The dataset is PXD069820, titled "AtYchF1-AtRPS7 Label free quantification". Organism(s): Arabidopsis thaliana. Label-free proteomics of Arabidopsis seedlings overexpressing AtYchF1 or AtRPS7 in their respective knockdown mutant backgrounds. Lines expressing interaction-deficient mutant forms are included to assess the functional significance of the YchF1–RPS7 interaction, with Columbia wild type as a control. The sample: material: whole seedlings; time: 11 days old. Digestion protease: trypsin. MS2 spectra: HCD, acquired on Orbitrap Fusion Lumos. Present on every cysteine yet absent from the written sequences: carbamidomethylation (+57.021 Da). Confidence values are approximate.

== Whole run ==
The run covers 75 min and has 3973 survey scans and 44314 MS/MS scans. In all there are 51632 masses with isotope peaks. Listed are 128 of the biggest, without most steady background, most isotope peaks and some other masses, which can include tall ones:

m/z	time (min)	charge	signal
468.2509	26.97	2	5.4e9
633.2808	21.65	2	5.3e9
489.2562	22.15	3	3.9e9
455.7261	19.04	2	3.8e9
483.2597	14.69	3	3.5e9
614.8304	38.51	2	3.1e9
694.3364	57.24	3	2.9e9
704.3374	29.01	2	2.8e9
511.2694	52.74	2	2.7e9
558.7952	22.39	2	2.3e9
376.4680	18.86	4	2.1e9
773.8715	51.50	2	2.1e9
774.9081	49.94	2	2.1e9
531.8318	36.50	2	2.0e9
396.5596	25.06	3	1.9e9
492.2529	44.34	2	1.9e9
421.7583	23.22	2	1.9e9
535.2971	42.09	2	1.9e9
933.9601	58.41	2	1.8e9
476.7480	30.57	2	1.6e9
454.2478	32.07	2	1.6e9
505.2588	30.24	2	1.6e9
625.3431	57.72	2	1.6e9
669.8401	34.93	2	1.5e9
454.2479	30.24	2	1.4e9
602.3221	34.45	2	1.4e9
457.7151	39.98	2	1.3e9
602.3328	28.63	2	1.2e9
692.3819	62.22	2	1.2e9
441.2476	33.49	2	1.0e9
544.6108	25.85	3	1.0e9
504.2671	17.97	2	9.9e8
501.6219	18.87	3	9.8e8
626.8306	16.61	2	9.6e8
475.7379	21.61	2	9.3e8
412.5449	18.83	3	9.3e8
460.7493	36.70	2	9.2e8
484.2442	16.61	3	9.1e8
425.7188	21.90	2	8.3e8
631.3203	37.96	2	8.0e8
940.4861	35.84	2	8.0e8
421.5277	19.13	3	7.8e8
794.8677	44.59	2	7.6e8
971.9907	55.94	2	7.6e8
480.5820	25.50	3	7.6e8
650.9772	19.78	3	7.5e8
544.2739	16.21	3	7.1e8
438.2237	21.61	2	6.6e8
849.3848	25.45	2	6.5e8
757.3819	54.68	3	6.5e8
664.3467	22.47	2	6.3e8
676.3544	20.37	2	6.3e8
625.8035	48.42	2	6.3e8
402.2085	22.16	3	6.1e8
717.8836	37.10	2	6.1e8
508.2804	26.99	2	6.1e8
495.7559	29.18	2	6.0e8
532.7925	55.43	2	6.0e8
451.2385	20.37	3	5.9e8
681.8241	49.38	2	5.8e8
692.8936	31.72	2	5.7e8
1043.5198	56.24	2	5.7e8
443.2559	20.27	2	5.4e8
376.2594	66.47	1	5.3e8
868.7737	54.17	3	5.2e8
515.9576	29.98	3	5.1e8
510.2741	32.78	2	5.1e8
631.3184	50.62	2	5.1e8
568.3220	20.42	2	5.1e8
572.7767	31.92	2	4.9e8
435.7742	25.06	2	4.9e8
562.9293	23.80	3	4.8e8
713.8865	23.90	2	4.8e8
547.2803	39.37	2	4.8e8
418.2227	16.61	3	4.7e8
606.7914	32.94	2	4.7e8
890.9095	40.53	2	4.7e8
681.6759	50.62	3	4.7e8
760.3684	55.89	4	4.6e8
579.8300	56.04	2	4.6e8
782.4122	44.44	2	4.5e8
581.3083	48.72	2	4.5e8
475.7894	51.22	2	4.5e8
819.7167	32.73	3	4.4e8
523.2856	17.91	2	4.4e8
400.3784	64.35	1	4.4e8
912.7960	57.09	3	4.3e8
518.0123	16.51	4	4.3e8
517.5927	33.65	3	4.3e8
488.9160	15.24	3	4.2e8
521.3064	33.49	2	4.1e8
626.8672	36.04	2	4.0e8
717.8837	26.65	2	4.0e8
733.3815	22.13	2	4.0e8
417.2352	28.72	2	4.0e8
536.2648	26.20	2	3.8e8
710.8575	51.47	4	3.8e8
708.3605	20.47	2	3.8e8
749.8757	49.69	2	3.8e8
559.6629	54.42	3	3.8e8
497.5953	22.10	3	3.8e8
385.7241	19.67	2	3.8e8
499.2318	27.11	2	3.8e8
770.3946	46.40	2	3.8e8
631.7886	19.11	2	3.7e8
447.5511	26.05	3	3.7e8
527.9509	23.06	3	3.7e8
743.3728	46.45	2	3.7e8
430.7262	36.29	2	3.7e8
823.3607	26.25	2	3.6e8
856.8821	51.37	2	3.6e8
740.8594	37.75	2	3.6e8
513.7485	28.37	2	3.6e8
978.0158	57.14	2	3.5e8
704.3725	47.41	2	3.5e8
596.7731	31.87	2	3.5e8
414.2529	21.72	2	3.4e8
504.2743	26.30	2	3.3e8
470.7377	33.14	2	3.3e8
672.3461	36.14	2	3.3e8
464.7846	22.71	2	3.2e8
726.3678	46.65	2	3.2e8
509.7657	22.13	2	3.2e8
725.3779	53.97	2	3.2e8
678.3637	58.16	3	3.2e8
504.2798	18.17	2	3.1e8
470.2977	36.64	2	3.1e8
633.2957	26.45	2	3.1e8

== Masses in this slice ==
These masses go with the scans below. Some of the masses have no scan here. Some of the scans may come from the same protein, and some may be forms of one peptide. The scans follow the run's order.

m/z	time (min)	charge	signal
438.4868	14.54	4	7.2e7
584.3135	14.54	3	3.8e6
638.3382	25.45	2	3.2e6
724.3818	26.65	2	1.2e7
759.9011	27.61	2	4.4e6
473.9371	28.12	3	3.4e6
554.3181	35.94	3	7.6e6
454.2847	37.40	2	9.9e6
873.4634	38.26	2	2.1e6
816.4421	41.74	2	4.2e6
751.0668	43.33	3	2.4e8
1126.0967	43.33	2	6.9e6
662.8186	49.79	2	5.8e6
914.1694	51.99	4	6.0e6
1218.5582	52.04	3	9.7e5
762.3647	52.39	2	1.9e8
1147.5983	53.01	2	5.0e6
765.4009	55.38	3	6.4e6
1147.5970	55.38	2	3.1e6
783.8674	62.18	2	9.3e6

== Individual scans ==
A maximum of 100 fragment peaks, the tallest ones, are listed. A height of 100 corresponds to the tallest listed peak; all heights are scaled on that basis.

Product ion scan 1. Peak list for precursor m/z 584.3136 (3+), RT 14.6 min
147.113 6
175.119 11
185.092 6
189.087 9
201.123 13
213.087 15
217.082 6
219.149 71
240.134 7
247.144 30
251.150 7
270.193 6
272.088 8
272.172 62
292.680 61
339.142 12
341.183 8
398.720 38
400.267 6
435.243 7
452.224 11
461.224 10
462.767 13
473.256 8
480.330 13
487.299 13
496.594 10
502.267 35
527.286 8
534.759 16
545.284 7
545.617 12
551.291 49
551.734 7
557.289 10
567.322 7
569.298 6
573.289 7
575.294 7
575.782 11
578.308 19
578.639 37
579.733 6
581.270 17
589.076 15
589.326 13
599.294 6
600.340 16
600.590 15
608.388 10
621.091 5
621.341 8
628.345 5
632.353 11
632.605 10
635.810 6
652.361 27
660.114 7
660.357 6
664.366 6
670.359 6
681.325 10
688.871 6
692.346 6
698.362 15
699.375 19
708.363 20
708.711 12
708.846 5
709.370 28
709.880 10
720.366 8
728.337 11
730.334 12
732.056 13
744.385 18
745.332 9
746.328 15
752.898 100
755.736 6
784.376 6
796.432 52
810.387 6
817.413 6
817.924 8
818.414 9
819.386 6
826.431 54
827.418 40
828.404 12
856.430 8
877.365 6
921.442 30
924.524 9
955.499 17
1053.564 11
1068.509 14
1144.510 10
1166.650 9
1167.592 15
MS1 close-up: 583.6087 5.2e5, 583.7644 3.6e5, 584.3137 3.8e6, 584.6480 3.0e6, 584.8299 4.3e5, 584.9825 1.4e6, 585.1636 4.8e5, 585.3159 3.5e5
Labelled peaks: [(175.119, "y1+ +R"), (272.172, "y2+ +P"), (400.267, "y3+ +K"), (487.299, "y4+ +S"), (292.680, "y5++ +P"), (699.375, "y6+ +D"), (796.432, "y7+ +P"), (398.720, "y7++"), (924.524, "y8+ +K"), (462.767, "y8++"), (1053.564, "y9+ +E"), (527.286, "y9++"), (1166.650, "y10+ +L"), (652.361, "y11++ +H"), (473.256, "y12+++ +N"), (752.898, "y13++ +S"), (502.267, "y13+++"), (826.431, "y14++ +F"), (551.291, "y14+++"), (247.144, "b2+ +VF"), (698.362, "b6+"), (955.499, "b8+ +EK"), (567.322, "y5-NH3+"), (744.385, "y13-NH3++"), (817.924, "y14-NH3++"), (575.294, "b10-H2O++"), (575.782, "b10-NH3++"), (219.149, "a2+"), (578.308, "precursor-H2O+++"), (578.639, "precursor-NH3+++"), (185.092, "PS internal"), (213.087, "PD internal"), (251.150, "HL internal"), (339.142, "SNH internal"), (341.183, "KPD internal"), (452.224, "SNHL internal")]
Match: VFSNHLEKPDPSKPR
Match confidence: near certain
Protein: Beta-glucosidase 23 (BGLU23, Q9SR37)

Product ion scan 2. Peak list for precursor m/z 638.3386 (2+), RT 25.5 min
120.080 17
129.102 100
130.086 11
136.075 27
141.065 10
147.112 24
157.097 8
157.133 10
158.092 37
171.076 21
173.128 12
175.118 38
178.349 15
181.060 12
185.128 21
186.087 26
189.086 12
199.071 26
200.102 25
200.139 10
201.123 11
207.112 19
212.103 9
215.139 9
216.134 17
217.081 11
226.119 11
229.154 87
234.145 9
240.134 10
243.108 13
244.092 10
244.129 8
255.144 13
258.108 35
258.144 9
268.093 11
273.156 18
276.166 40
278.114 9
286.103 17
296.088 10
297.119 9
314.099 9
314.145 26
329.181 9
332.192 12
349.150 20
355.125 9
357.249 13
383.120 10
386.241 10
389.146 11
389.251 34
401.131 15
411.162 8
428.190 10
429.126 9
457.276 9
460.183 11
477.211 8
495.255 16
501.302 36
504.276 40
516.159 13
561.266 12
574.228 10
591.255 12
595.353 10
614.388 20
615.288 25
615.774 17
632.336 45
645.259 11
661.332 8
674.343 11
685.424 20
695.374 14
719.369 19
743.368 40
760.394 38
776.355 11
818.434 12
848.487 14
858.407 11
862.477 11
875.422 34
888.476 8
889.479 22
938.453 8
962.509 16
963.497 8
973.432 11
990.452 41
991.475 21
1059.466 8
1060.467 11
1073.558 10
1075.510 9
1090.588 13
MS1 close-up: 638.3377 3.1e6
Labelled peaks: [(229.154, "y2+ +PL"), (357.249, "y3+ +K"), (501.302, "y5+ +GS"), (614.388, "y6+ +I"), (685.424, "y7+ +A"), (848.487, "y8+ +Y"), (1090.588, "y10+ +QN"), (186.087, "b2+ +NA"), (314.145, "b3+ +Q"), (428.190, "b4+ +N"), (591.255, "b5+ +Y"), (1073.558, "y10-NH3+"), (297.119, "b3-NH3+"), (411.162, "b4-NH3+"), (574.228, "b5-NH3+"), (645.259, "b6-NH3+"), (158.092, "a2+"), (240.134, "IGS-H2O internal"), (255.144, "GSK-H2O internal"), (258.144, "IGS internal"), (273.156, "GSK internal"), (329.181, "AIGS internal"), (349.150, "NYA internal"), (386.241, "IGSK internal"), (477.211, "AQNY internal"), (136.075, "Y immonium")]
Match: NAQNYAIGSKPL
Match confidence: near certain
Protein: Beta-glucosidase 23 (BGLU23, Q9SR37)

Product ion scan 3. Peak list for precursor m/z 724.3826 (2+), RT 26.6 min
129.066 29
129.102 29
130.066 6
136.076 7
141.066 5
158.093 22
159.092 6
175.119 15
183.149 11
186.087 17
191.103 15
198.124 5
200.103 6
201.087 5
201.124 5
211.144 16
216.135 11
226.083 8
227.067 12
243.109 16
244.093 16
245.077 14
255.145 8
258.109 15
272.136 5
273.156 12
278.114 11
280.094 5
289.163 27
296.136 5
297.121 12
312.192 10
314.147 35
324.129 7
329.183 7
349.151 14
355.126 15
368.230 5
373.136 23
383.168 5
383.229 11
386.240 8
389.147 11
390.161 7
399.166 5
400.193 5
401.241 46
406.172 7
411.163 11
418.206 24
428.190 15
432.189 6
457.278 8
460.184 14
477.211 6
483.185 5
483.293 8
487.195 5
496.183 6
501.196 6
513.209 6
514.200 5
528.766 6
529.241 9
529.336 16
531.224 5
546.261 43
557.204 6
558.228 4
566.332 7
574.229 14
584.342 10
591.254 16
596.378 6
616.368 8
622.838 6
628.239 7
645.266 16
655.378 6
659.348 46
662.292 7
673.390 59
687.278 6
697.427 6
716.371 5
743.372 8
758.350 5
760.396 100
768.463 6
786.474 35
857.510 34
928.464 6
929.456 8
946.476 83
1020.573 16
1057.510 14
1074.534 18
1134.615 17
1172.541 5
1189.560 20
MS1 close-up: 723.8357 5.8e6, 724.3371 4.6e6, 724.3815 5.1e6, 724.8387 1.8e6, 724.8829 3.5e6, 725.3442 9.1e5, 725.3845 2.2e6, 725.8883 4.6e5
Compared with scan 2, the neutral mass is about 172.09 Da heavier. Shared peaks include scan 2's b2+, b3+, b4+ and b5+. Shifted by that mass: scan 2's y2+ to 401.241 (y4+ here), y3+ to 529.336 (y5+ here), y5+ to 673.390 (y7+ here), y6+ to 786.474 (y8+ here), y7+ to 857.510 (y9+ here).
Labelled peaks: [(191.103, "y2+ +TA"), (401.241, "y4+ +PL"), (529.336, "y5+ +K"), (616.368, "y6+ +S"), (673.390, "y7+ +G"), (786.474, "y8+ +I"), (857.510, "y9+ +A"), (1020.573, "y10+ +Y"), (1134.615, "y11+ +N"), (186.087, "b2+ +NA"), (314.147, "b3+ +Q"), (428.190, "b4+ +N"), (591.254, "b5+ +Y"), (662.292, "b6+ +A"), (383.229, "y4-H2O+"), (655.378, "y7-H2O+"), (768.463, "y8-H2O+"), (622.838, "y12-H2O++"), (296.136, "b3-H2O+"), (297.121, "b3-NH3+"), (411.163, "b4-NH3+"), (574.229, "b5-NH3+"), (645.266, "b6-NH3+"), (758.350, "b7-NH3+"), (158.093, "a2+"), (400.193, "a4+"), (255.145, "GSK-H2O internal"), (273.156, "GSK internal"), (312.192, "PLT internal"), (329.183, "AIGS internal"), (349.151, "NYA internal"), (386.240, "IGSK internal"), (406.172, "QNY internal"), (477.211, "AQNY internal"), (136.076, "Y immonium")]
Match: NAQNYAIGSKPLTA
Match confidence: near certain
Protein: Beta-glucosidase 23 (BGLU23, Q9SR37)

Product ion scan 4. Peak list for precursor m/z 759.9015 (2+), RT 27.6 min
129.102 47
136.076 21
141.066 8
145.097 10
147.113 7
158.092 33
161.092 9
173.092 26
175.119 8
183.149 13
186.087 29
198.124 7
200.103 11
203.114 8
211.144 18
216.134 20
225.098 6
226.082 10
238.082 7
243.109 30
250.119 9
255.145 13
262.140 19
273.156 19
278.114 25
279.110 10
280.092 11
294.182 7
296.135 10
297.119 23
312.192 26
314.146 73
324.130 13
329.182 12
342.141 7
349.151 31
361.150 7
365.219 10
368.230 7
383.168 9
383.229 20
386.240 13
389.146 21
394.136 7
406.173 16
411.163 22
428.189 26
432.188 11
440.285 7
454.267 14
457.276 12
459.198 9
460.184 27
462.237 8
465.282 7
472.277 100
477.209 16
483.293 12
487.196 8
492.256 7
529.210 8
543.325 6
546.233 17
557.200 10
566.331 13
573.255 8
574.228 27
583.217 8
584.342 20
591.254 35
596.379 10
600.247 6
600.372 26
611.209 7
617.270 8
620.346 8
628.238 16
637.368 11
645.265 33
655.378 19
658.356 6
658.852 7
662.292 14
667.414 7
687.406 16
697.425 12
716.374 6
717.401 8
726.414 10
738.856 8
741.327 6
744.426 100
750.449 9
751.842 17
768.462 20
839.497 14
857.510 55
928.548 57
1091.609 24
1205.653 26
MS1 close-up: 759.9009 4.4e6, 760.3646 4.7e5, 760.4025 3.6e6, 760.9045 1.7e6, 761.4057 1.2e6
Compared with scan 3, the neutral mass is about 71.04 Da heavier. The peaks in common include scan 3's b2+, b3+, b4+, b5+ and b6+. Shifted by that mass: that scan's y2+ to 262.140 (y3+ here), y4+ to 472.277 (y5+ here), y5+ to 600.372 (y6+ here), y6+ to 687.406 (y7+ here), y7+ to 744.426 (y8+ here).
Labelled peaks: [(161.092, "y2+ +AA"), (262.140, "y3+ +T"), (472.277, "y5+ +PL"), (600.372, "y6+ +K"), (687.406, "y7+ +S"), (744.426, "y8+ +G"), (857.510, "y9+ +I"), (928.548, "y10+ +A"), (1091.609, "y11+ +Y"), (1205.653, "y12+ +N"), (186.087, "b2+ +NA"), (314.146, "b3+ +Q"), (428.189, "b4+ +N"), (591.254, "b5+ +Y"), (662.292, "b6+ +A"), (454.267, "y5-H2O+"), (726.414, "y8-H2O+"), (839.497, "y9-H2O+"), (658.356, "y13-H2O++"), (658.852, "y13-NH3++"), (296.135, "b3-H2O+"), (297.119, "b3-NH3+"), (411.163, "b4-NH3+"), (574.228, "b5-NH3+"), (645.265, "b6-NH3+"), (158.092, "a2+"), (145.097, "TA-CO internal"), (173.092, "TA internal"), (183.149, "PL-CO internal"), (198.124, "SK-H2O internal"), (200.103, "AQ internal"), (211.144, "PL internal"), (216.134, "SK internal"), (243.109, "QN internal"), (250.119, "NY-CO internal"), (255.145, "GSK-H2O internal"), (273.156, "GSK internal"), (278.114, "NY internal"), (294.182, "PLT-H2O internal"), (312.192, "PLT internal"), (329.182, "AIGS internal"), (349.151, "NYA internal"), (383.229, "PLTA internal"), (386.240, "IGSK internal"), (406.173, "QNY internal"), (440.285, "KPLT internal"), (462.237, "NYAI internal"), (477.209, "AQNY internal"), (136.076, "Y immonium")]
Match: NAQNYAIGSKPLTAA
Match confidence: near certain
Protein: Beta-glucosidase 23 (BGLU23, Q9SR37)

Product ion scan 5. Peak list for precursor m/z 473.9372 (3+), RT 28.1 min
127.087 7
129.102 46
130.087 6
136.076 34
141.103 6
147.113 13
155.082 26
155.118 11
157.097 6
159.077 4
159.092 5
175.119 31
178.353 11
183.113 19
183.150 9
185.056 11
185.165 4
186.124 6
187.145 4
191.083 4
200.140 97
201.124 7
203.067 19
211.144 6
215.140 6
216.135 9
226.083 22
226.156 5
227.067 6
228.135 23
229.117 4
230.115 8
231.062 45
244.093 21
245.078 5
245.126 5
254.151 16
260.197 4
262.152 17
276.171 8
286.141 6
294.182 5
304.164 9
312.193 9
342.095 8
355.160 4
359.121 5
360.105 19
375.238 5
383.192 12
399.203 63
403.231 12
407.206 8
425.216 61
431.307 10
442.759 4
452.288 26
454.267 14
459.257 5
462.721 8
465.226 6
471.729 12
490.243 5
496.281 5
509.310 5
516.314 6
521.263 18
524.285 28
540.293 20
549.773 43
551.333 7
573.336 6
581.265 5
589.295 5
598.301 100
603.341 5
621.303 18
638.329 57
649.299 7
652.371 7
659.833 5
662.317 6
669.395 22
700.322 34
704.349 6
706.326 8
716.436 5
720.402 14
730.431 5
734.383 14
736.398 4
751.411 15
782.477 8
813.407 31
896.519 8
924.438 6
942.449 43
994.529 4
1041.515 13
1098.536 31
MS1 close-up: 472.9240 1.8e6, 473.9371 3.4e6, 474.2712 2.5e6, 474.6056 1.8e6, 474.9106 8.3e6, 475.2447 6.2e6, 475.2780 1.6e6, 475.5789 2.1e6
Labelled peaks: [(175.119, "y1+ +R"), (262.152, "y2+ +S"), (425.216, "y3+ +Y"), (524.285, "y4+ +V"), (638.329, "y5+ +N"), (751.411, "y6+ +L"), (994.529, "y9+ +TAA"), (216.135, "b2+ +SK"), (157.097, "b3++ +P"), (669.395, "b7+"), (782.477, "b8+ +L"), (896.519, "b9+ +N"), (245.126, "y2-NH3+"), (407.206, "y3-H2O+"), (621.303, "y5-NH3+"), (734.383, "y6-NH3+"), (509.310, "b5-H2O+"), (652.371, "b7-NH3+"), (294.182, "PLT-H2O internal"), (312.193, "PLT internal"), (454.267, "PLTAA internal"), (136.076, "Y immonium")]
Match: SKPLTAALNVYSR
Match confidence: near certain
Protein: Beta-glucosidase 23 (BGLU23, Q9SR37)

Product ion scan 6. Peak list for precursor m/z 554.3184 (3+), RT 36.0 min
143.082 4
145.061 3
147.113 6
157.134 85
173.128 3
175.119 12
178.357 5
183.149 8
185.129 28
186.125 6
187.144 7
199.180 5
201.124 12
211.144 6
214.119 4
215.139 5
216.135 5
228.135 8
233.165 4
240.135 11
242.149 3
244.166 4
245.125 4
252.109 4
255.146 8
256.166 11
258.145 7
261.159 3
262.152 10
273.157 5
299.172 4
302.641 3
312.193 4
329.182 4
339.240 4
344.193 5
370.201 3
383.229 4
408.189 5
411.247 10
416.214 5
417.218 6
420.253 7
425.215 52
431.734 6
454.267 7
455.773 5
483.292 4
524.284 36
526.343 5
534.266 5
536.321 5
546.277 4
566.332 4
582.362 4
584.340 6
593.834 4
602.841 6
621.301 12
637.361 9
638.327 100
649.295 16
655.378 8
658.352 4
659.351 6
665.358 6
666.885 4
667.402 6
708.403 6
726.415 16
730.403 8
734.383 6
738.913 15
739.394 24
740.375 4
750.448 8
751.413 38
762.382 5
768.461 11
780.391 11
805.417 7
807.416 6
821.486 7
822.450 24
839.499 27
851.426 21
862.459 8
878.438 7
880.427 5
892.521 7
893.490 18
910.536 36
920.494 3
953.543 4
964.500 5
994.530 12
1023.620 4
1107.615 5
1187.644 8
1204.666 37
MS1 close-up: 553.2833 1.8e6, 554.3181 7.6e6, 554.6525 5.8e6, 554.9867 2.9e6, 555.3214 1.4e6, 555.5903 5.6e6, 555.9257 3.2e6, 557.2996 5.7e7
Compared with scan 5, this peptide measures about 241.14 Da heavier. Shared peaks include scan 5's y1+, y2+, y3+, y4+, y5+, y6+ and y9+. Shifted by that mass: scan 5's b7+ to 910.536 (b10+ here), b8+ to 1023.620 (b11+ here).
Labelled peaks: [(175.119, "y1+ +R"), (262.152, "y2+ +S"), (425.215, "y3+ +Y"), (524.284, "y4+ +V"), (638.327, "y5+ +N"), (751.413, "y6+ +L"), (822.450, "y7+ +A"), (893.490, "y8+ +A"), (994.530, "y9+ +T"), (1107.615, "y10+ +L"), (1204.666, "y11+ +P"), (602.841, "y11++"), (666.885, "y12++ +K"), (738.913, "y14++ +GS"), (185.129, "b2+ +AI"), (242.149, "b3+ +G"), (329.182, "b4+ +S"), (768.461, "b8+"), (839.499, "b9+ +A"), (420.253, "b9++"), (910.536, "b10+ +A"), (455.773, "b10++"), (1023.620, "b11+ +L"), (245.125, "y2-NH3+"), (408.189, "y3-NH3+"), (621.301, "y5-NH3+"), (734.383, "y6-NH3+"), (805.417, "y7-NH3+"), (1187.644, "y11-NH3+"), (593.834, "y11-H2O++"), (730.403, "y14-NH3++"), (536.321, "b6-H2O+"), (750.448, "b8-H2O+"), (821.486, "b9-H2O+"), (411.247, "b9-H2O++"), (892.521, "b10-H2O+"), (157.134, "a2+"), (143.082, "AA internal"), (145.061, "GS internal"), (183.149, "PL-CO internal"), (186.125, "NV-CO internal"), (187.144, "LT-CO internal"), (211.144, "PL internal"), (214.119, "NV internal"), (215.139, "LT internal"), (216.135, "SK internal"), (228.135, "LN internal"), (240.135, "IGS-H2O internal"), (255.146, "GSK-H2O internal"), (256.166, "AAL internal"), (258.145, "IGS internal"), (273.157, "GSK internal"), (299.172, "ALN internal"), (312.193, "PLT internal"), (339.240, "KPL internal"), (383.229, "PLTA internal"), (454.267, "PLTAA internal")]
Match: AIGSKPLTAALNVYSR
Match confidence: near certain
Protein: Beta-glucosidase 23 (BGLU23, Q9SR37)

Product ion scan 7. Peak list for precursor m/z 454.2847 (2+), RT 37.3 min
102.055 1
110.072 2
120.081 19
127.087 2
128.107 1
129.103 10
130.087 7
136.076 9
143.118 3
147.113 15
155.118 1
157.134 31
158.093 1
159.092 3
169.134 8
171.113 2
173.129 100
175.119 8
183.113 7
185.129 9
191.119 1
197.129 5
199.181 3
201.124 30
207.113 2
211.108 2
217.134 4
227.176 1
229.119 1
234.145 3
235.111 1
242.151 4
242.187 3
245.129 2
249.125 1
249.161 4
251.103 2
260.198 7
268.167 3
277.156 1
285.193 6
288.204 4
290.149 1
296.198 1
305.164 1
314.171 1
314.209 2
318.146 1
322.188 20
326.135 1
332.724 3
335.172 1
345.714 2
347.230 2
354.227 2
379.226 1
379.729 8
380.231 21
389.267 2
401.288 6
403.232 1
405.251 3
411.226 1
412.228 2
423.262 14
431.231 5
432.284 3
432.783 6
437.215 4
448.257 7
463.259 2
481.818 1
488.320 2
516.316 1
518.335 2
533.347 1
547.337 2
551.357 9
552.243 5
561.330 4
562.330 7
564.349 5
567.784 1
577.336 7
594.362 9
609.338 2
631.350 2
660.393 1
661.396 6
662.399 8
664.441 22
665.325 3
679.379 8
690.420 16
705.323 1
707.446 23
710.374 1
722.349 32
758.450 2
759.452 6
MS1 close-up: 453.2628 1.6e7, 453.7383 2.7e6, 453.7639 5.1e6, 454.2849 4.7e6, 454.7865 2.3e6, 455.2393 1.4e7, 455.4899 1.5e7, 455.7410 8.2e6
Labelled peaks: [(147.113, "y1+ +K"), (260.198, "y2+ +I"), (423.262, "y3+ +Y"), (594.362, "y4+ +K(+43.01)"), (707.446, "y5+ +L"), (354.227, "y5++"), (201.124, "b2+ +SL"), (314.209, "b3+ +L"), (129.103, "y1-H2O+"), (130.087, "y1-NH3+"), (242.187, "y2-H2O+"), (405.251, "y3-H2O+"), (577.336, "y4-NH3+"), (690.420, "y5-NH3+"), (345.714, "y5-NH3++"), (183.113, "b2-H2O+"), (296.198, "b3-H2O+"), (631.350, "b5-NH3+"), (173.129, "a2+"), (448.257, "LK(+43.01)Y internal"), (136.076, "Y immonium")]
Match: SLLK(+43.01)YIK
Match confidence: very likely
Protein: Beta-glucosidase 23 (BGLU23, Q9SR37) (or a close relative)

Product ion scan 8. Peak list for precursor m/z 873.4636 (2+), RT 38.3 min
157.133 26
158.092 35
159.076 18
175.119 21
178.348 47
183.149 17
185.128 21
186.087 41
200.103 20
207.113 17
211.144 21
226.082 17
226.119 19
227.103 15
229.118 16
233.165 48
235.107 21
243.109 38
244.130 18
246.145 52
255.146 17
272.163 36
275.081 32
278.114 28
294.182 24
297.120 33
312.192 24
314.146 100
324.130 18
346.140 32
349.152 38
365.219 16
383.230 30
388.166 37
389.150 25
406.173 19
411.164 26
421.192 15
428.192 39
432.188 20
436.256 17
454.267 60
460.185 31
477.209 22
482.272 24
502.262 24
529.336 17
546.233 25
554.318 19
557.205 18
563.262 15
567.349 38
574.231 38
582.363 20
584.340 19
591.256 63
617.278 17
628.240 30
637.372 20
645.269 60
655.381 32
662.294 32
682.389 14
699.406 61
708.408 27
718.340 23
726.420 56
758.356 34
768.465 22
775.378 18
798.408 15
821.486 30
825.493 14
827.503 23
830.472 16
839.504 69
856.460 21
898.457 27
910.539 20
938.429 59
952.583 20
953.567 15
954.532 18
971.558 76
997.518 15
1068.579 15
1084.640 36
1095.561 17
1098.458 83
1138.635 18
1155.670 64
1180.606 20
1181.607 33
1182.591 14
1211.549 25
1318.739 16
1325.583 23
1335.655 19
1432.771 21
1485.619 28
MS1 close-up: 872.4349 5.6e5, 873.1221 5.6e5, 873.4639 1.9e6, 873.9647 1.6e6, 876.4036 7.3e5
Against scan 4, the neutral mass is about 227.12 Da heavier. Shared peaks include that scan's b2+, b3+, b4+, b5+ and b6+. Shifted by that mass: scan 4's y5+ to 699.406 (y7+ here), y6+ to 827.503 (y8+ here), y8+ to 971.558 (y10+ here), y9+ to 1084.640 (y11+ here), y10+ to 1155.670 (y12+ here).
Labelled peaks: [(246.145, "y2+ +LN"), (699.406, "y7+"), (827.503, "y8+ +K"), (971.558, "y10+ +GS"), (1084.640, "y11+ +I"), (1155.670, "y12+ +A"), (1318.739, "y13+ +Y"), (1432.771, "y14+ +N"), (186.087, "b2+ +NA"), (314.146, "b3+ +Q"), (428.192, "b4+ +N"), (591.256, "b5+ +Y"), (662.294, "b6+ +A"), (775.378, "b7+ +I"), (229.118, "y2-NH3+"), (584.340, "y6-H2O+"), (682.389, "y7-NH3+"), (954.532, "y10-NH3+"), (1138.635, "y12-NH3+"), (297.120, "b3-NH3+"), (411.164, "b4-NH3+"), (574.231, "b5-NH3+"), (645.269, "b6-NH3+"), (758.356, "b7-NH3+"), (158.092, "a2+"), (563.262, "a5+"), (226.119, "TAA-H2O internal"), (244.130, "TAA internal"), (294.182, "PLT-H2O internal"), (312.192, "PLT internal"), (349.152, "NYA internal"), (383.230, "PLTA internal"), (406.173, "QNY internal"), (454.267, "PLTAA internal"), (477.209, "AQNY internal"), (567.349, "PLTAAL internal")]
Match: NAQNYAIGSKPLTAALN
Match confidence: near certain
Protein: Beta-glucosidase 23 (BGLU23, Q9SR37)

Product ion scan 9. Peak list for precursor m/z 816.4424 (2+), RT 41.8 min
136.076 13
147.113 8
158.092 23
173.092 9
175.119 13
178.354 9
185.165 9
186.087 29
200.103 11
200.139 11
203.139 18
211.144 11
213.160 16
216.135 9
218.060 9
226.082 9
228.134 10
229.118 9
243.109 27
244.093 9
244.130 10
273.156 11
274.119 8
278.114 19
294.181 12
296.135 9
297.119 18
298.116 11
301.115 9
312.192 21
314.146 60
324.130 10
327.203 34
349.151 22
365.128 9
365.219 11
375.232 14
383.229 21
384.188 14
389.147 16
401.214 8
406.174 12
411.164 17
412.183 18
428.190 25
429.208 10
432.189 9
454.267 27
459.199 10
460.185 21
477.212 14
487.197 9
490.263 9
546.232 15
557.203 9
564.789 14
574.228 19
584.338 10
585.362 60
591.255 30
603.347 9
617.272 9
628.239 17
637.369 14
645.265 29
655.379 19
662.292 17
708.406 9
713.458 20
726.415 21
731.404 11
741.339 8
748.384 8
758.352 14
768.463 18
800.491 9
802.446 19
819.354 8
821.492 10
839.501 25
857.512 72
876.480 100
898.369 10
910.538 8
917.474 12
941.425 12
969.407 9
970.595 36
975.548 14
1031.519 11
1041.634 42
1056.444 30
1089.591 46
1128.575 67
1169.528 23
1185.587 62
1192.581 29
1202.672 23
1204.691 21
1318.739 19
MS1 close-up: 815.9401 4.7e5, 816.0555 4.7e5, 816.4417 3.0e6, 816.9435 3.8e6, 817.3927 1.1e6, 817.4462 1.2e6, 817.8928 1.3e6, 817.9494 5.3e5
Relative to scan 4, the neutral mass is about 113.08 Da heavier. The peaks in common include scan 4's b2+, b3+, b4+, b5+ and b6+. Shifted by that mass: that scan's y5+ to 585.362 (y6+ here), y6+ to 713.458 (y7+ here), y7+ to 800.491 (y8+ here), y8+ to 857.512 (y9+ here), y9+ to 970.595 (y10+ here).
Labelled peaks: [(203.139, "y2+ +AL"), (585.362, "y6+"), (713.458, "y7+ +K"), (800.491, "y8+ +S"), (857.512, "y9+ +G"), (970.595, "y10+ +I"), (1041.634, "y11+ +A"), (1204.691, "y12+ +Y"), (1318.739, "y13+ +N"), (186.087, "b2+ +NA"), (314.146, "b3+ +Q"), (428.190, "b4+ +N"), (591.255, "b5+ +Y"), (662.292, "b6+ +A"), (839.501, "y9-H2O+"), (296.135, "b3-H2O+"), (297.119, "b3-NH3+"), (411.164, "b4-NH3+"), (574.228, "b5-NH3+"), (645.265, "b6-NH3+"), (758.352, "b7-NH3+"), (158.092, "a2+"), (244.130, "TAA internal"), (273.156, "GSK internal"), (294.181, "PLT-H2O internal"), (312.192, "PLT internal"), (349.151, "NYA internal"), (383.229, "PLTA internal"), (406.174, "QNY internal"), (454.267, "PLTAA internal"), (477.212, "AQNY internal"), (136.076, "Y immonium")]
Match: NAQNYAIGSKPLTAAL
Match confidence: near certain
Protein: Beta-glucosidase 23 (BGLU23, Q9SR37)

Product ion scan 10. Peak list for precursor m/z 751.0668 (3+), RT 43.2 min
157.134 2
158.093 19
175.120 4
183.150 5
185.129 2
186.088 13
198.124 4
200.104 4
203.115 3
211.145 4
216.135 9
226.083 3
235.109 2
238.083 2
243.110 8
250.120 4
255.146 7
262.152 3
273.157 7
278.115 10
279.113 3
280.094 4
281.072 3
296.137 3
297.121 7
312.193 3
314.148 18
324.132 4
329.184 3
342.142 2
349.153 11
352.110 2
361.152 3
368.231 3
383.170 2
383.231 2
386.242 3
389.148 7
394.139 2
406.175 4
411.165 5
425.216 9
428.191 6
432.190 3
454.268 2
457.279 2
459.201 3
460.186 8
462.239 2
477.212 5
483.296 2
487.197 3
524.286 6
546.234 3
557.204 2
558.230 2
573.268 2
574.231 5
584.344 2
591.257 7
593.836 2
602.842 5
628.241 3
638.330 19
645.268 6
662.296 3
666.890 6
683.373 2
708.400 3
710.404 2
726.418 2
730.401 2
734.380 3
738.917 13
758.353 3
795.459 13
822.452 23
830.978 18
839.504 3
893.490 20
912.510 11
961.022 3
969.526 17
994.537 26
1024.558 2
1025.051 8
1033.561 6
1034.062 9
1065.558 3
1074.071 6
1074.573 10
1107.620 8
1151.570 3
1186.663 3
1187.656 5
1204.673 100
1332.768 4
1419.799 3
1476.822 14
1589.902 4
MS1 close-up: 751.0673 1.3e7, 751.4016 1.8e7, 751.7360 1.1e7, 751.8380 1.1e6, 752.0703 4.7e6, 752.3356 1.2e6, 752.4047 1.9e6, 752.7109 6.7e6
Against scan 8, the neutral mass is about 505.27 Da heavier. The peaks in common include scan 8's b2+, b3+, b4+, b5+ and b6+. Shifted by that mass: scan 8's y7+ to 1204.673 (y11+ here), y8+ to 1332.768 (y12+ here), y10+ to 1476.822 (y14+ here), y11+ to 1589.902 (y15+ here).
Labelled peaks: [(175.120, "y1+ +R"), (262.152, "y2+ +S"), (425.216, "y3+ +Y"), (524.286, "y4+ +V"), (638.330, "y5+ +N"), (822.452, "y7+ +AL"), (893.490, "y8+ +A"), (994.537, "y9+ +T"), (1107.620, "y10+ +L"), (1204.673, "y11+ +P"), (602.842, "y11++"), (1332.768, "y12+ +K"), (666.890, "y12++"), (1419.799, "y13+ +S"), (710.404, "y13++"), (1476.822, "y14+ +G"), (738.917, "y14++"), (1589.902, "y15+ +I"), (795.459, "y15++"), (830.978, "y16++ +A"), (912.510, "y17++ +Y"), (969.526, "y18++ +N"), (1033.561, "y19++ +Q"), (186.088, "b2+ +NA"), (314.148, "b3+ +Q"), (428.191, "b4+ +N"), (591.257, "b5+ +Y"), (662.296, "b6+ +A"), (734.380, "y6-NH3+"), (1186.663, "y11-H2O+"), (1187.656, "y11-NH3+"), (593.836, "y11-H2O++"), (730.401, "y14-NH3++"), (961.022, "y18-NH3++"), (1024.558, "y19-H2O++"), (1025.051, "y19-NH3++"), (296.137, "b3-H2O+"), (297.121, "b3-NH3+"), (411.165, "b4-NH3+"), (574.231, "b5-NH3+"), (645.268, "b6-NH3+"), (758.353, "b7-NH3+"), (158.093, "a2+"), (157.134, "AI-CO internal"), (183.150, "PL-CO internal"), (185.129, "AI internal"), (198.124, "SK-H2O internal"), (200.104, "AQ internal"), (211.145, "PL internal"), (216.135, "SK internal"), (235.109, "YA internal"), (243.110, "QN internal"), (250.120, "NY-CO internal"), (255.146, "GSK-H2O internal"), (273.157, "GSK internal"), (278.115, "NY internal"), (312.193, "PLT internal"), (329.184, "AIGS internal"), (349.153, "NYA internal"), (383.231, "PLTA internal"), (386.242, "IGSK internal"), (406.175, "QNY internal"), (454.268, "PLTAA internal"), (462.239, "NYAI internal"), (477.212, "AQNY internal"), (1034.062, "y19++ 13C")]
Match: NAQNYAIGSKPLTAALNVYSR
Match confidence: near certain
Protein: Beta-glucosidase 23 (BGLU23, Q9SR37)

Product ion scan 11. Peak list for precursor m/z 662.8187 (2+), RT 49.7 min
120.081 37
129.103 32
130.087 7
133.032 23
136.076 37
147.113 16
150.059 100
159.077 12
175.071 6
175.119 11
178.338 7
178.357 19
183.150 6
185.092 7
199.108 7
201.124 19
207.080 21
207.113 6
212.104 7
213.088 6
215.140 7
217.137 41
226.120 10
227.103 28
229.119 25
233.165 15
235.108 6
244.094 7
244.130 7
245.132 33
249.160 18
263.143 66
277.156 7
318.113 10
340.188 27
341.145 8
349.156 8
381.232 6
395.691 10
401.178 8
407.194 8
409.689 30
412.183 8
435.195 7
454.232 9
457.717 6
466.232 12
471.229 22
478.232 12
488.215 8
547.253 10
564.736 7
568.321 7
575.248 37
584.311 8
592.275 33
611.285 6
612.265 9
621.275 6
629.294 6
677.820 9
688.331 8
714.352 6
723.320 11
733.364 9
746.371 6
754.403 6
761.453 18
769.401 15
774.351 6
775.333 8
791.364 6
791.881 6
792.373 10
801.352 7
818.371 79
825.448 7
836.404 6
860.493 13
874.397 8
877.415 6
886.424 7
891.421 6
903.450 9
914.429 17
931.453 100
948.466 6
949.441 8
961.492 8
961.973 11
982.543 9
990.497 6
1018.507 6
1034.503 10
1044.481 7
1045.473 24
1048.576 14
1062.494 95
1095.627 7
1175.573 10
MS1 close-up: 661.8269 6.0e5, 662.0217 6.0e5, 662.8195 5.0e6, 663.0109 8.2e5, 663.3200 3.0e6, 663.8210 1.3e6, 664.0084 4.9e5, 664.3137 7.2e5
Labelled peaks: [(150.059, "y1+ +M"), (263.143, "y2+ +I"), (733.364, "y6+"), (244.130, "b2+ +DK"), (407.194, "b3+ +Y"), (478.232, "b4+ +A"), (592.275, "b5+ +N"), (818.371, "b7+ +PE"), (409.689, "b7++"), (931.453, "b8+ +I"), (466.232, "b8++"), (1062.494, "b9+ +M"), (1175.573, "b10+ +I"), (245.132, "y2-H2O+"), (226.120, "b2-H2O+"), (227.103, "b2-NH3+"), (575.248, "b5-NH3+"), (401.178, "b7-NH3++"), (914.429, "b8-NH3+"), (457.717, "b8-NH3++"), (1044.481, "b9-H2O+"), (1045.473, "b9-NH3+"), (1034.503, "a9+"), (207.113, "YA-CO internal"), (212.104, "NP internal"), (235.108, "YA internal"), (340.188, "PEI internal"), (341.145, "NPE internal"), (412.183, "ANPE internal"), (454.232, "NPEI internal"), (471.229, "PEIM internal"), (584.311, "PEIMI internal"), (136.076, "Y immonium")]
Match: DKYANPEIMIM
Match confidence: near certain
Protein: Beta-glucosidase 23 (BGLU23, Q9SR37) (or a close relative)

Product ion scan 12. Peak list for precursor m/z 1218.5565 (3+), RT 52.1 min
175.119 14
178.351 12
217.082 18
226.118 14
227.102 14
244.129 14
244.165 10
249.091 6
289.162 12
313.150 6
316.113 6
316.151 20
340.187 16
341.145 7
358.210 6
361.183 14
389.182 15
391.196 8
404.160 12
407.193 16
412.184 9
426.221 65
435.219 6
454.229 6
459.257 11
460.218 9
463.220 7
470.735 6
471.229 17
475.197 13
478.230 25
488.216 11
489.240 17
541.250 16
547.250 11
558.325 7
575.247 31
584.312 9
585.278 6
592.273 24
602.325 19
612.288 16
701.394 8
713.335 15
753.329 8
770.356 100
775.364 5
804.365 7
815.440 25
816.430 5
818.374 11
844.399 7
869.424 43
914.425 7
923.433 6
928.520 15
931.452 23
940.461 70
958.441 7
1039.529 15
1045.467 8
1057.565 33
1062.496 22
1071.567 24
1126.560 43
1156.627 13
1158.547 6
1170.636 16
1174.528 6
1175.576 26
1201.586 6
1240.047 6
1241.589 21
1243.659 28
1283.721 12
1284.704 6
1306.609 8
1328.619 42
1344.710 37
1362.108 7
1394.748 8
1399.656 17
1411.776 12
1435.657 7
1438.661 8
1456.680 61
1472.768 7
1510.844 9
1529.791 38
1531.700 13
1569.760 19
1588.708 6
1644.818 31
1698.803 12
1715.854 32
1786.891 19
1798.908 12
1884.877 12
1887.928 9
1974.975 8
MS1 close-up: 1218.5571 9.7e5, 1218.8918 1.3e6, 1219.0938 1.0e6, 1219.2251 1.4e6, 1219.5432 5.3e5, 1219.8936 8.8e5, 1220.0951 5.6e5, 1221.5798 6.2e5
Against scan 11, the neutral mass is about 2329.02 Da heavier. Shared peaks include scan 11's b2+, b3+, b4+, b5+, b7+, b8+, b9+ and b10+.
Labelled peaks: [(175.119, "y1+ +R"), (289.162, "y2+ +N"), (426.221, "y3+ +H"), (541.250, "y4+ +D"), (612.288, "y5+ +A"), (713.335, "y6+ +T"), (770.356, "y7+ +G"), (869.424, "y8+ +V"), (435.219, "y8++"), (940.461, "y9+ +A"), (470.735, "y9++"), (1039.529, "y10+ +V"), (1126.560, "y11+ +S"), (1241.589, "y12+ +D"), (1328.619, "y13+ +S"), (1399.656, "y14+ +A"), (1456.680, "y15+ +G"), (1569.760, "y16+ +L"), (1698.803, "y17+ +E"), (914.425, "y18++ +E"), (1884.877, "y19+ +G"), (1174.528, "y23++"), (1240.047, "y24++ +M"), (1362.108, "y26++ +MI"), (1531.700, "y29++ +PEI"), (1588.708, "y30++ +N"), (244.129, "b2+ +DK"), (407.193, "b3+ +Y"), (478.230, "b4+ +A"), (592.273, "b5+ +N"), (818.374, "b7+ +PE"), (931.452, "b8+ +I"), (1062.496, "b9+ +M"), (1175.576, "b10+ +I"), (1306.609, "b11+ +M"), (1435.657, "b12+ +E"), (775.364, "b13++ +N"), (753.329, "y7-NH3+"), (923.433, "y9-NH3+"), (1438.661, "y15-H2O+"), (226.118, "b2-H2O+"), (227.102, "b2-NH3+"), (389.182, "b3-H2O+"), (460.218, "b4-H2O+"), (575.247, "b5-NH3+"), (1045.467, "b9-NH3+"), (1158.547, "b10-NH3+"), (316.113, "GEE internal"), (340.187, "PEI internal"), (341.145, "NPE internal"), (412.184, "ANPE internal"), (454.229, "NPEI internal"), (471.229, "PEIM internal"), (488.216, "IMEN internal"), (584.312, "PEIMI internal")]
Match: DKYANPEIMIMENGYGEELGASDSVAVGTADHNR
Match confidence: near certain
Protein: Beta-glucosidase 23 (BGLU23, Q9SR37)

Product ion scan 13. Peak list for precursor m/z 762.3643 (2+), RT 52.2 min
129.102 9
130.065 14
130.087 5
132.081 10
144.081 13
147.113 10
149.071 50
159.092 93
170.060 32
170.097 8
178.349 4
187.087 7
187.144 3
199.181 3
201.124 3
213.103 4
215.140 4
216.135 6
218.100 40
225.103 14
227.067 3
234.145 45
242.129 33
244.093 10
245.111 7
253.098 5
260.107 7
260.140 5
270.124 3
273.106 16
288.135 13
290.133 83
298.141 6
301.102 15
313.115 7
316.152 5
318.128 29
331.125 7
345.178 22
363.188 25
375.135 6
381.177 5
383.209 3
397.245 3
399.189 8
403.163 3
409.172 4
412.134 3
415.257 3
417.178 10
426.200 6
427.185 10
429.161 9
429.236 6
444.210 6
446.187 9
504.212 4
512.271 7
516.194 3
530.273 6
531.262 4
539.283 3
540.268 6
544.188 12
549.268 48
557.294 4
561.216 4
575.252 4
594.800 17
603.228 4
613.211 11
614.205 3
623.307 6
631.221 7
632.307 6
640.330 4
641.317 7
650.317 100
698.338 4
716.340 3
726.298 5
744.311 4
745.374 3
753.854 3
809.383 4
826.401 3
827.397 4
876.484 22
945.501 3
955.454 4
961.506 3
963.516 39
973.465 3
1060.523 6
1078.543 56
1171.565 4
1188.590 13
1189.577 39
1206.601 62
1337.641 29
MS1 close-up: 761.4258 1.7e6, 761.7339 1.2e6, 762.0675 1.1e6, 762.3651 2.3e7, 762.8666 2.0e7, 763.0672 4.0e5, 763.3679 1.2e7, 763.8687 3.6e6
Labelled peaks: [(147.113, "y1+ +K"), (234.145, "y2+ +S"), (363.188, "y3+ +E"), (549.268, "y4+ +W"), (650.317, "y5+ +T"), (876.484, "y7+ +LI"), (963.516, "y8+ +S"), (1078.543, "y9+ +D"), (1206.601, "y10+ +Q"), (1337.641, "y11+ +M"), (318.128, "b2+ +WM"), (446.187, "b3+ +Q"), (561.216, "b4+ +D"), (129.102, "y1-H2O+"), (130.087, "y1-NH3+"), (216.135, "y2-H2O+"), (345.178, "y3-H2O+"), (531.262, "y4-H2O+"), (632.307, "y5-H2O+"), (945.501, "y8-H2O+"), (1188.590, "y10-H2O+"), (1189.577, "y10-NH3+"), (594.800, "y10-H2O++"), (429.161, "b3-NH3+"), (544.188, "b4-NH3+"), (631.221, "b5-NH3+"), (290.133, "a2+"), (753.854, "precursor-NH3++"), (187.144, "IT-CO internal"), (201.124, "SL internal"), (215.140, "IT internal"), (244.093, "QD internal"), (260.107, "MQ internal"), (260.140, "TW-CO internal"), (270.124, "TW-H2O internal"), (288.135, "TW internal"), (298.141, "DSL-H2O internal"), (313.115, "QDS-H2O internal"), (316.152, "DSL internal"), (331.125, "QDS internal"), (375.135, "MQD internal"), (403.163, "WES internal"), (415.257, "SLIT internal"), (417.178, "TWE internal"), (429.236, "DSLI internal"), (444.210, "QDSL internal"), (504.212, "TWES internal"), (159.092, "W immonium")]
Match: WMQDSLITWESK
Match confidence: near certain
Protein: Beta-glucosidase 23 (BGLU23, Q9SR37)

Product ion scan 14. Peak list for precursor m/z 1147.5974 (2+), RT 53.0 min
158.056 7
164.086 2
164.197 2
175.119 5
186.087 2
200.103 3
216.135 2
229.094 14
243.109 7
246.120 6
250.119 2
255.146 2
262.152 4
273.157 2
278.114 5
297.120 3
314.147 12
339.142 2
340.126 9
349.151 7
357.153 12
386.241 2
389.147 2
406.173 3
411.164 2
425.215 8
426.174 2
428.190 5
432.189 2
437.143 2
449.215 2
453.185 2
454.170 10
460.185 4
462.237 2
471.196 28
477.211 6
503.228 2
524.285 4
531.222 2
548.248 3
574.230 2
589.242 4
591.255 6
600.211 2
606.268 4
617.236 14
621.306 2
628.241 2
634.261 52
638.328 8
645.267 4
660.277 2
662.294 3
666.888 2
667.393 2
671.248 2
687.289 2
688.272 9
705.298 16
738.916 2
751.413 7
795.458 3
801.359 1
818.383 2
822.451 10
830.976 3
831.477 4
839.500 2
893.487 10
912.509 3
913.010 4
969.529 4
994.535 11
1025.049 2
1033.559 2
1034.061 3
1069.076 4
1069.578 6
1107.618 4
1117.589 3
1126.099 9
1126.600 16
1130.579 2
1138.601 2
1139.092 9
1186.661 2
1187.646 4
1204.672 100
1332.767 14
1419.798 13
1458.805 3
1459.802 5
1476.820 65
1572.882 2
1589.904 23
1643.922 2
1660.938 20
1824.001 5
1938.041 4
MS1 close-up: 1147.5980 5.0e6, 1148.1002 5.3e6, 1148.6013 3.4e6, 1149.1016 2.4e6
Relative to scan 10, the neutral mass is about 43.00 Da heavier. Shared peaks include scan 10's y14+, y14++, y15+, y15++, y16++, y17++, y18++ and y19++. Shifted by that mass: that scan's b2+ to 229.094, b3+ to 357.153, b4+ to 471.196, b5+ to 634.261, b6+ to 705.298.
Labelled peaks: [(175.119, "y1+ +R"), (262.152, "y2+ +S"), (425.215, "y3+ +Y"), (524.285, "y4+ +V"), (638.328, "y5+ +N"), (751.413, "y6+ +L"), (822.451, "y7+ +A"), (893.487, "y8+ +A"), (994.535, "y9+ +T"), (1107.618, "y10+ +L"), (1204.672, "y11+ +P"), (1332.767, "y12+ +K"), (666.888, "y12++"), (1419.798, "y13+ +S"), (1476.820, "y14+ +G"), (738.916, "y14++"), (1589.904, "y15+ +I"), (795.458, "y15++"), (1660.938, "y16+ +A"), (830.976, "y16++"), (1824.001, "y17+ +Y"), (912.509, "y17++"), (1938.041, "y18+ +N"), (969.529, "y18++"), (1033.559, "y19++ +Q"), (1069.076, "y20++ +A"), (158.056, "b1+ +(+43.01)-N"), (229.094, "b2+ +A"), (357.153, "b3+ +Q"), (471.196, "b4+ +N"), (634.261, "b5+ +Y"), (705.298, "b6+ +A"), (818.383, "b7+ +I"), (621.306, "y5-NH3+"), (1186.661, "y11-H2O+"), (1187.646, "y11-NH3+"), (1458.805, "y14-H2O+"), (1459.802, "y14-NH3+"), (1572.882, "y15-NH3+"), (1643.922, "y16-NH3+"), (1025.049, "y19-NH3++"), (339.142, "b3-H2O+"), (340.126, "b3-NH3+"), (453.185, "b4-H2O+"), (454.170, "b4-NH3+"), (617.236, "b5-NH3+"), (687.289, "b6-H2O+"), (688.272, "b6-NH3+"), (801.359, "b7-NH3+"), (606.268, "a5+"), (1138.601, "precursor-H2O++"), (1139.092, "precursor-NH3++"), (200.103, "AQ internal"), (216.135, "SK internal"), (243.109, "QN internal"), (250.119, "NY-CO internal"), (255.146, "GSK-H2O internal"), (273.157, "GSK internal"), (278.114, "NY internal"), (314.147, "AQN internal"), (349.151, "NYA internal"), (386.241, "IGSK internal"), (406.173, "QNY internal"), (462.237, "NYAI internal"), (477.211, "AQNY internal"), (667.393, "y12++ 13C"), (831.477, "y16++ 13C"), (913.010, "y17++ 13C"), (1034.061, "y19++ 13C"), (1069.578, "y20++ 13C")]
Match: (+43.01)-NAQNYAIGSKPLTAALNVYSR
Match confidence: likely
Protein: Beta-glucosidase 23 (BGLU23, Q9SR37), if the peptide is right

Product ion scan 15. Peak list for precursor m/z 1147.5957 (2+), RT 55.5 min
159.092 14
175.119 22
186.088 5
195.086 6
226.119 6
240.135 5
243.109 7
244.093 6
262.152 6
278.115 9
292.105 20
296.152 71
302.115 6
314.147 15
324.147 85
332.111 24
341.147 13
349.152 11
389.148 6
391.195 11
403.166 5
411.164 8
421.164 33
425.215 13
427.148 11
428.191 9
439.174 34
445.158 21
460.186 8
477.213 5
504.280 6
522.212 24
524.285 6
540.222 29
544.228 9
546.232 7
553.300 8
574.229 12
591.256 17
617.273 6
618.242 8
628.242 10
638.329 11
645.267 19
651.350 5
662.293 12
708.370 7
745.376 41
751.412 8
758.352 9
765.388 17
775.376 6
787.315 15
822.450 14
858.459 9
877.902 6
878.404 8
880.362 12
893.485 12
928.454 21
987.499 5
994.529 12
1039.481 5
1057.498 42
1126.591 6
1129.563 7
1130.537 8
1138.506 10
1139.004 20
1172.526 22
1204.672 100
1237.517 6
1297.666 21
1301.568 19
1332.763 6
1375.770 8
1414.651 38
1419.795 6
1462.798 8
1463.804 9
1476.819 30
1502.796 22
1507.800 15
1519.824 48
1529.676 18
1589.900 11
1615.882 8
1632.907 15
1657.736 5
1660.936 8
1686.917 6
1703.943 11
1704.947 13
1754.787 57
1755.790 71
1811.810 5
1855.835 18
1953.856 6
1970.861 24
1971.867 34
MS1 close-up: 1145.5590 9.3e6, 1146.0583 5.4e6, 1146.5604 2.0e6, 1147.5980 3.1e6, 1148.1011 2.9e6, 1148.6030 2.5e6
Relative to scan 10, the neutral mass is about 43.00 Da heavier. Recurring here: scan 10's y2+, y3+, y4+, y5+, y7+, y8+, y9+ and y11+. Moved by the same mass: that scan's y12+ to 1375.770, y13+ to 1462.798, y14+ to 1519.824, y15+ to 1632.907.
Labelled peaks: [(175.119, "y1+ +R"), (262.152, "y2+ +S"), (425.215, "y3+ +Y"), (524.285, "y4+ +V"), (638.329, "y5+ +N"), (751.412, "y6+ +L"), (822.450, "y7+ +A"), (893.485, "y8+ +A"), (994.529, "y9+ +T"), (1204.672, "y11+ +PL"), (1375.770, "y12+ +K(+43.01)"), (1462.798, "y13+ +S"), (1519.824, "y14+ +G"), (1632.907, "y15+ +I"), (1703.943, "y16+ +A"), (186.088, "b2+ +NA"), (314.147, "b3+ +Q"), (428.191, "b4+ +N"), (591.256, "b5+ +Y"), (662.293, "b6+ +A"), (775.376, "b7+ +I"), (1502.796, "y14-NH3+"), (1615.882, "y15-NH3+"), (1686.917, "y16-NH3+"), (411.164, "b4-NH3+"), (574.229, "b5-NH3+"), (645.267, "b6-NH3+"), (758.352, "b7-NH3+"), (349.152, "NYA internal"), (477.213, "AQNY internal"), (1463.804, "y13+ 13C"), (1704.947, "y16+ 13C")]
Match: NAQNYAIGSK(+43.01)PLTAALNVYSR
Match confidence: very likely
Protein: Beta-glucosidase 23 (BGLU23, Q9SR37)

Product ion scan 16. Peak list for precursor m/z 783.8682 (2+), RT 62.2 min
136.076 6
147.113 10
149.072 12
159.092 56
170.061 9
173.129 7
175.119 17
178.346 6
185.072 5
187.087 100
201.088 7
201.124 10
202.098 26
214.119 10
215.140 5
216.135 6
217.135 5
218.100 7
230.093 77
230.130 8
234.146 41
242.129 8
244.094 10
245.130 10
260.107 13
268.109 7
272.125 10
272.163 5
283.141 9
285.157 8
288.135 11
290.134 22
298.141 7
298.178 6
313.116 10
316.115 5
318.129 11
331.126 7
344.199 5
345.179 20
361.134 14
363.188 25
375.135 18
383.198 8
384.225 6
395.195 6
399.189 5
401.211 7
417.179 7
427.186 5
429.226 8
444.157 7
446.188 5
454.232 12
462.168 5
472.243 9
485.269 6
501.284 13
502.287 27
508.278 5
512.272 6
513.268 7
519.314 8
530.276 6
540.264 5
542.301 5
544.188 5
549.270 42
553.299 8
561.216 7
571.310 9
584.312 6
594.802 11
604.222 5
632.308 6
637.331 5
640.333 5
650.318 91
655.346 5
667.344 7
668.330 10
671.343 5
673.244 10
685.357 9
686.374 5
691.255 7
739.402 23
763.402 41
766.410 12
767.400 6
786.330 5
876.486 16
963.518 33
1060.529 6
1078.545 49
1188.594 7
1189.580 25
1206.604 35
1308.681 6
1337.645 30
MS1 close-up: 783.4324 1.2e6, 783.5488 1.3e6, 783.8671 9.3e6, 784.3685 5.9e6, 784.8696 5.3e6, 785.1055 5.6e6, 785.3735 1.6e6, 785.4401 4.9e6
Against scan 13, this peptide measures about 43.01 Da heavier. Shared peaks include scan 13's y3+, y4+, y5+, y7+, y8+, y9+, y10+ and y11+. Moved by the same mass: that scan's b2+ to 361.134, b4+ to 604.222.
Labelled peaks: [(147.113, "y1+ +K"), (234.146, "y2+ +S"), (363.188, "y3+ +E"), (549.270, "y4+ +W"), (650.318, "y5+ +T"), (763.402, "y6+ +I"), (876.486, "y7+ +L"), (963.518, "y8+ +S"), (1078.545, "y9+ +D"), (1206.604, "y10+ +Q"), (1337.645, "y11+ +M"), (230.093, "b1+ +(+43.01)-W"), (361.134, "b2+ +M"), (604.222, "b4+ +QD"), (691.255, "b5+ +S"), (216.135, "y2-H2O+"), (345.179, "y3-H2O+"), (632.308, "y5-H2O+"), (1060.529, "y9-H2O+"), (1188.594, "y10-H2O+"), (1189.580, "y10-NH3+"), (594.802, "y10-H2O++"), (673.244, "b5-H2O+"), (786.330, "b6-H2O+"), (202.098, "a1+"), (173.129, "SL-CO internal"), (201.124, "SL internal"), (215.140, "IT internal"), (244.094, "QD internal"), (260.107, "MQ internal"), (288.135, "TW internal"), (313.116, "QDS-H2O internal"), (331.126, "QDS internal"), (375.135, "MQD internal"), (417.179, "TWE internal"), (462.168, "MQDS internal"), (159.092, "W immonium")]
Match: (+43.01)-WMQDSLITWESK
Match confidence: very likely
Protein: Beta-glucosidase 23 (BGLU23, Q9SR37)

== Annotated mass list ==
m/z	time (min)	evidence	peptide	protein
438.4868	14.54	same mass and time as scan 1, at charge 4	VFSNHLEKPDPSKPR	BGLU23
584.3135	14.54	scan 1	VFSNHLEKPDPSKPR	BGLU23
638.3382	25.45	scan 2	NAQNYAIGSKPL	BGLU23
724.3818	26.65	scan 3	NAQNYAIGSKPLTA	BGLU23
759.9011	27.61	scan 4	NAQNYAIGSKPLTAA	BGLU23
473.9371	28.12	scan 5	SKPLTAALNVYSR	BGLU23
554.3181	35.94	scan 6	AIGSKPLTAALNVYSR	BGLU23
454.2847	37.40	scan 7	SLLK(+43.01)YIK	BGLU23 (or a close relative)
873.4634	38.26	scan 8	NAQNYAIGSKPLTAALN	BGLU23
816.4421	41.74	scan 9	NAQNYAIGSKPLTAAL	BGLU23
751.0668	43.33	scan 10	NAQNYAIGSKPLTAALNVYSR	BGLU23
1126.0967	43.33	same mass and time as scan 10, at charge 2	NAQNYAIGSKPLTAALNVYSR	BGLU23
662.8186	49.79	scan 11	DKYANPEIMIM	BGLU23 (or a close relative)
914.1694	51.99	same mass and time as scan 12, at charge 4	DKYANPEIMIMENGYGEELGASDSVAVGTADHNR	BGLU23
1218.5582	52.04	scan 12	DKYANPEIMIMENGYGEELGASDSVAVGTADHNR	BGLU23
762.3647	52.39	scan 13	WMQDSLITWESK	BGLU23
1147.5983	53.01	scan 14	(+43.01)-NAQNYAIGSKPLTAALNVYSR (uncertain)	BGLU23, if the peptide is right
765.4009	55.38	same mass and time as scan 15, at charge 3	NAQNYAIGSK(+43.01)PLTAALNVYSR	BGLU23
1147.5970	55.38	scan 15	NAQNYAIGSK(+43.01)PLTAALNVYSR	BGLU23
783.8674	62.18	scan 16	(+43.01)-WMQDSLITWESK	BGLU23

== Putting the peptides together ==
- Scans 1, 2, 3, 4, 5, 6, 7, 8, 9, 10, 11, 12, 13, 15 and 16: 13 peptides of Beta-glucosidase 23 (BGLU23, Q9SR37). These scans cover residues 349-396 and 400-440 of its 524 residues. 2 of the peptides could also come from a close relative. Scan 14 may belong here too.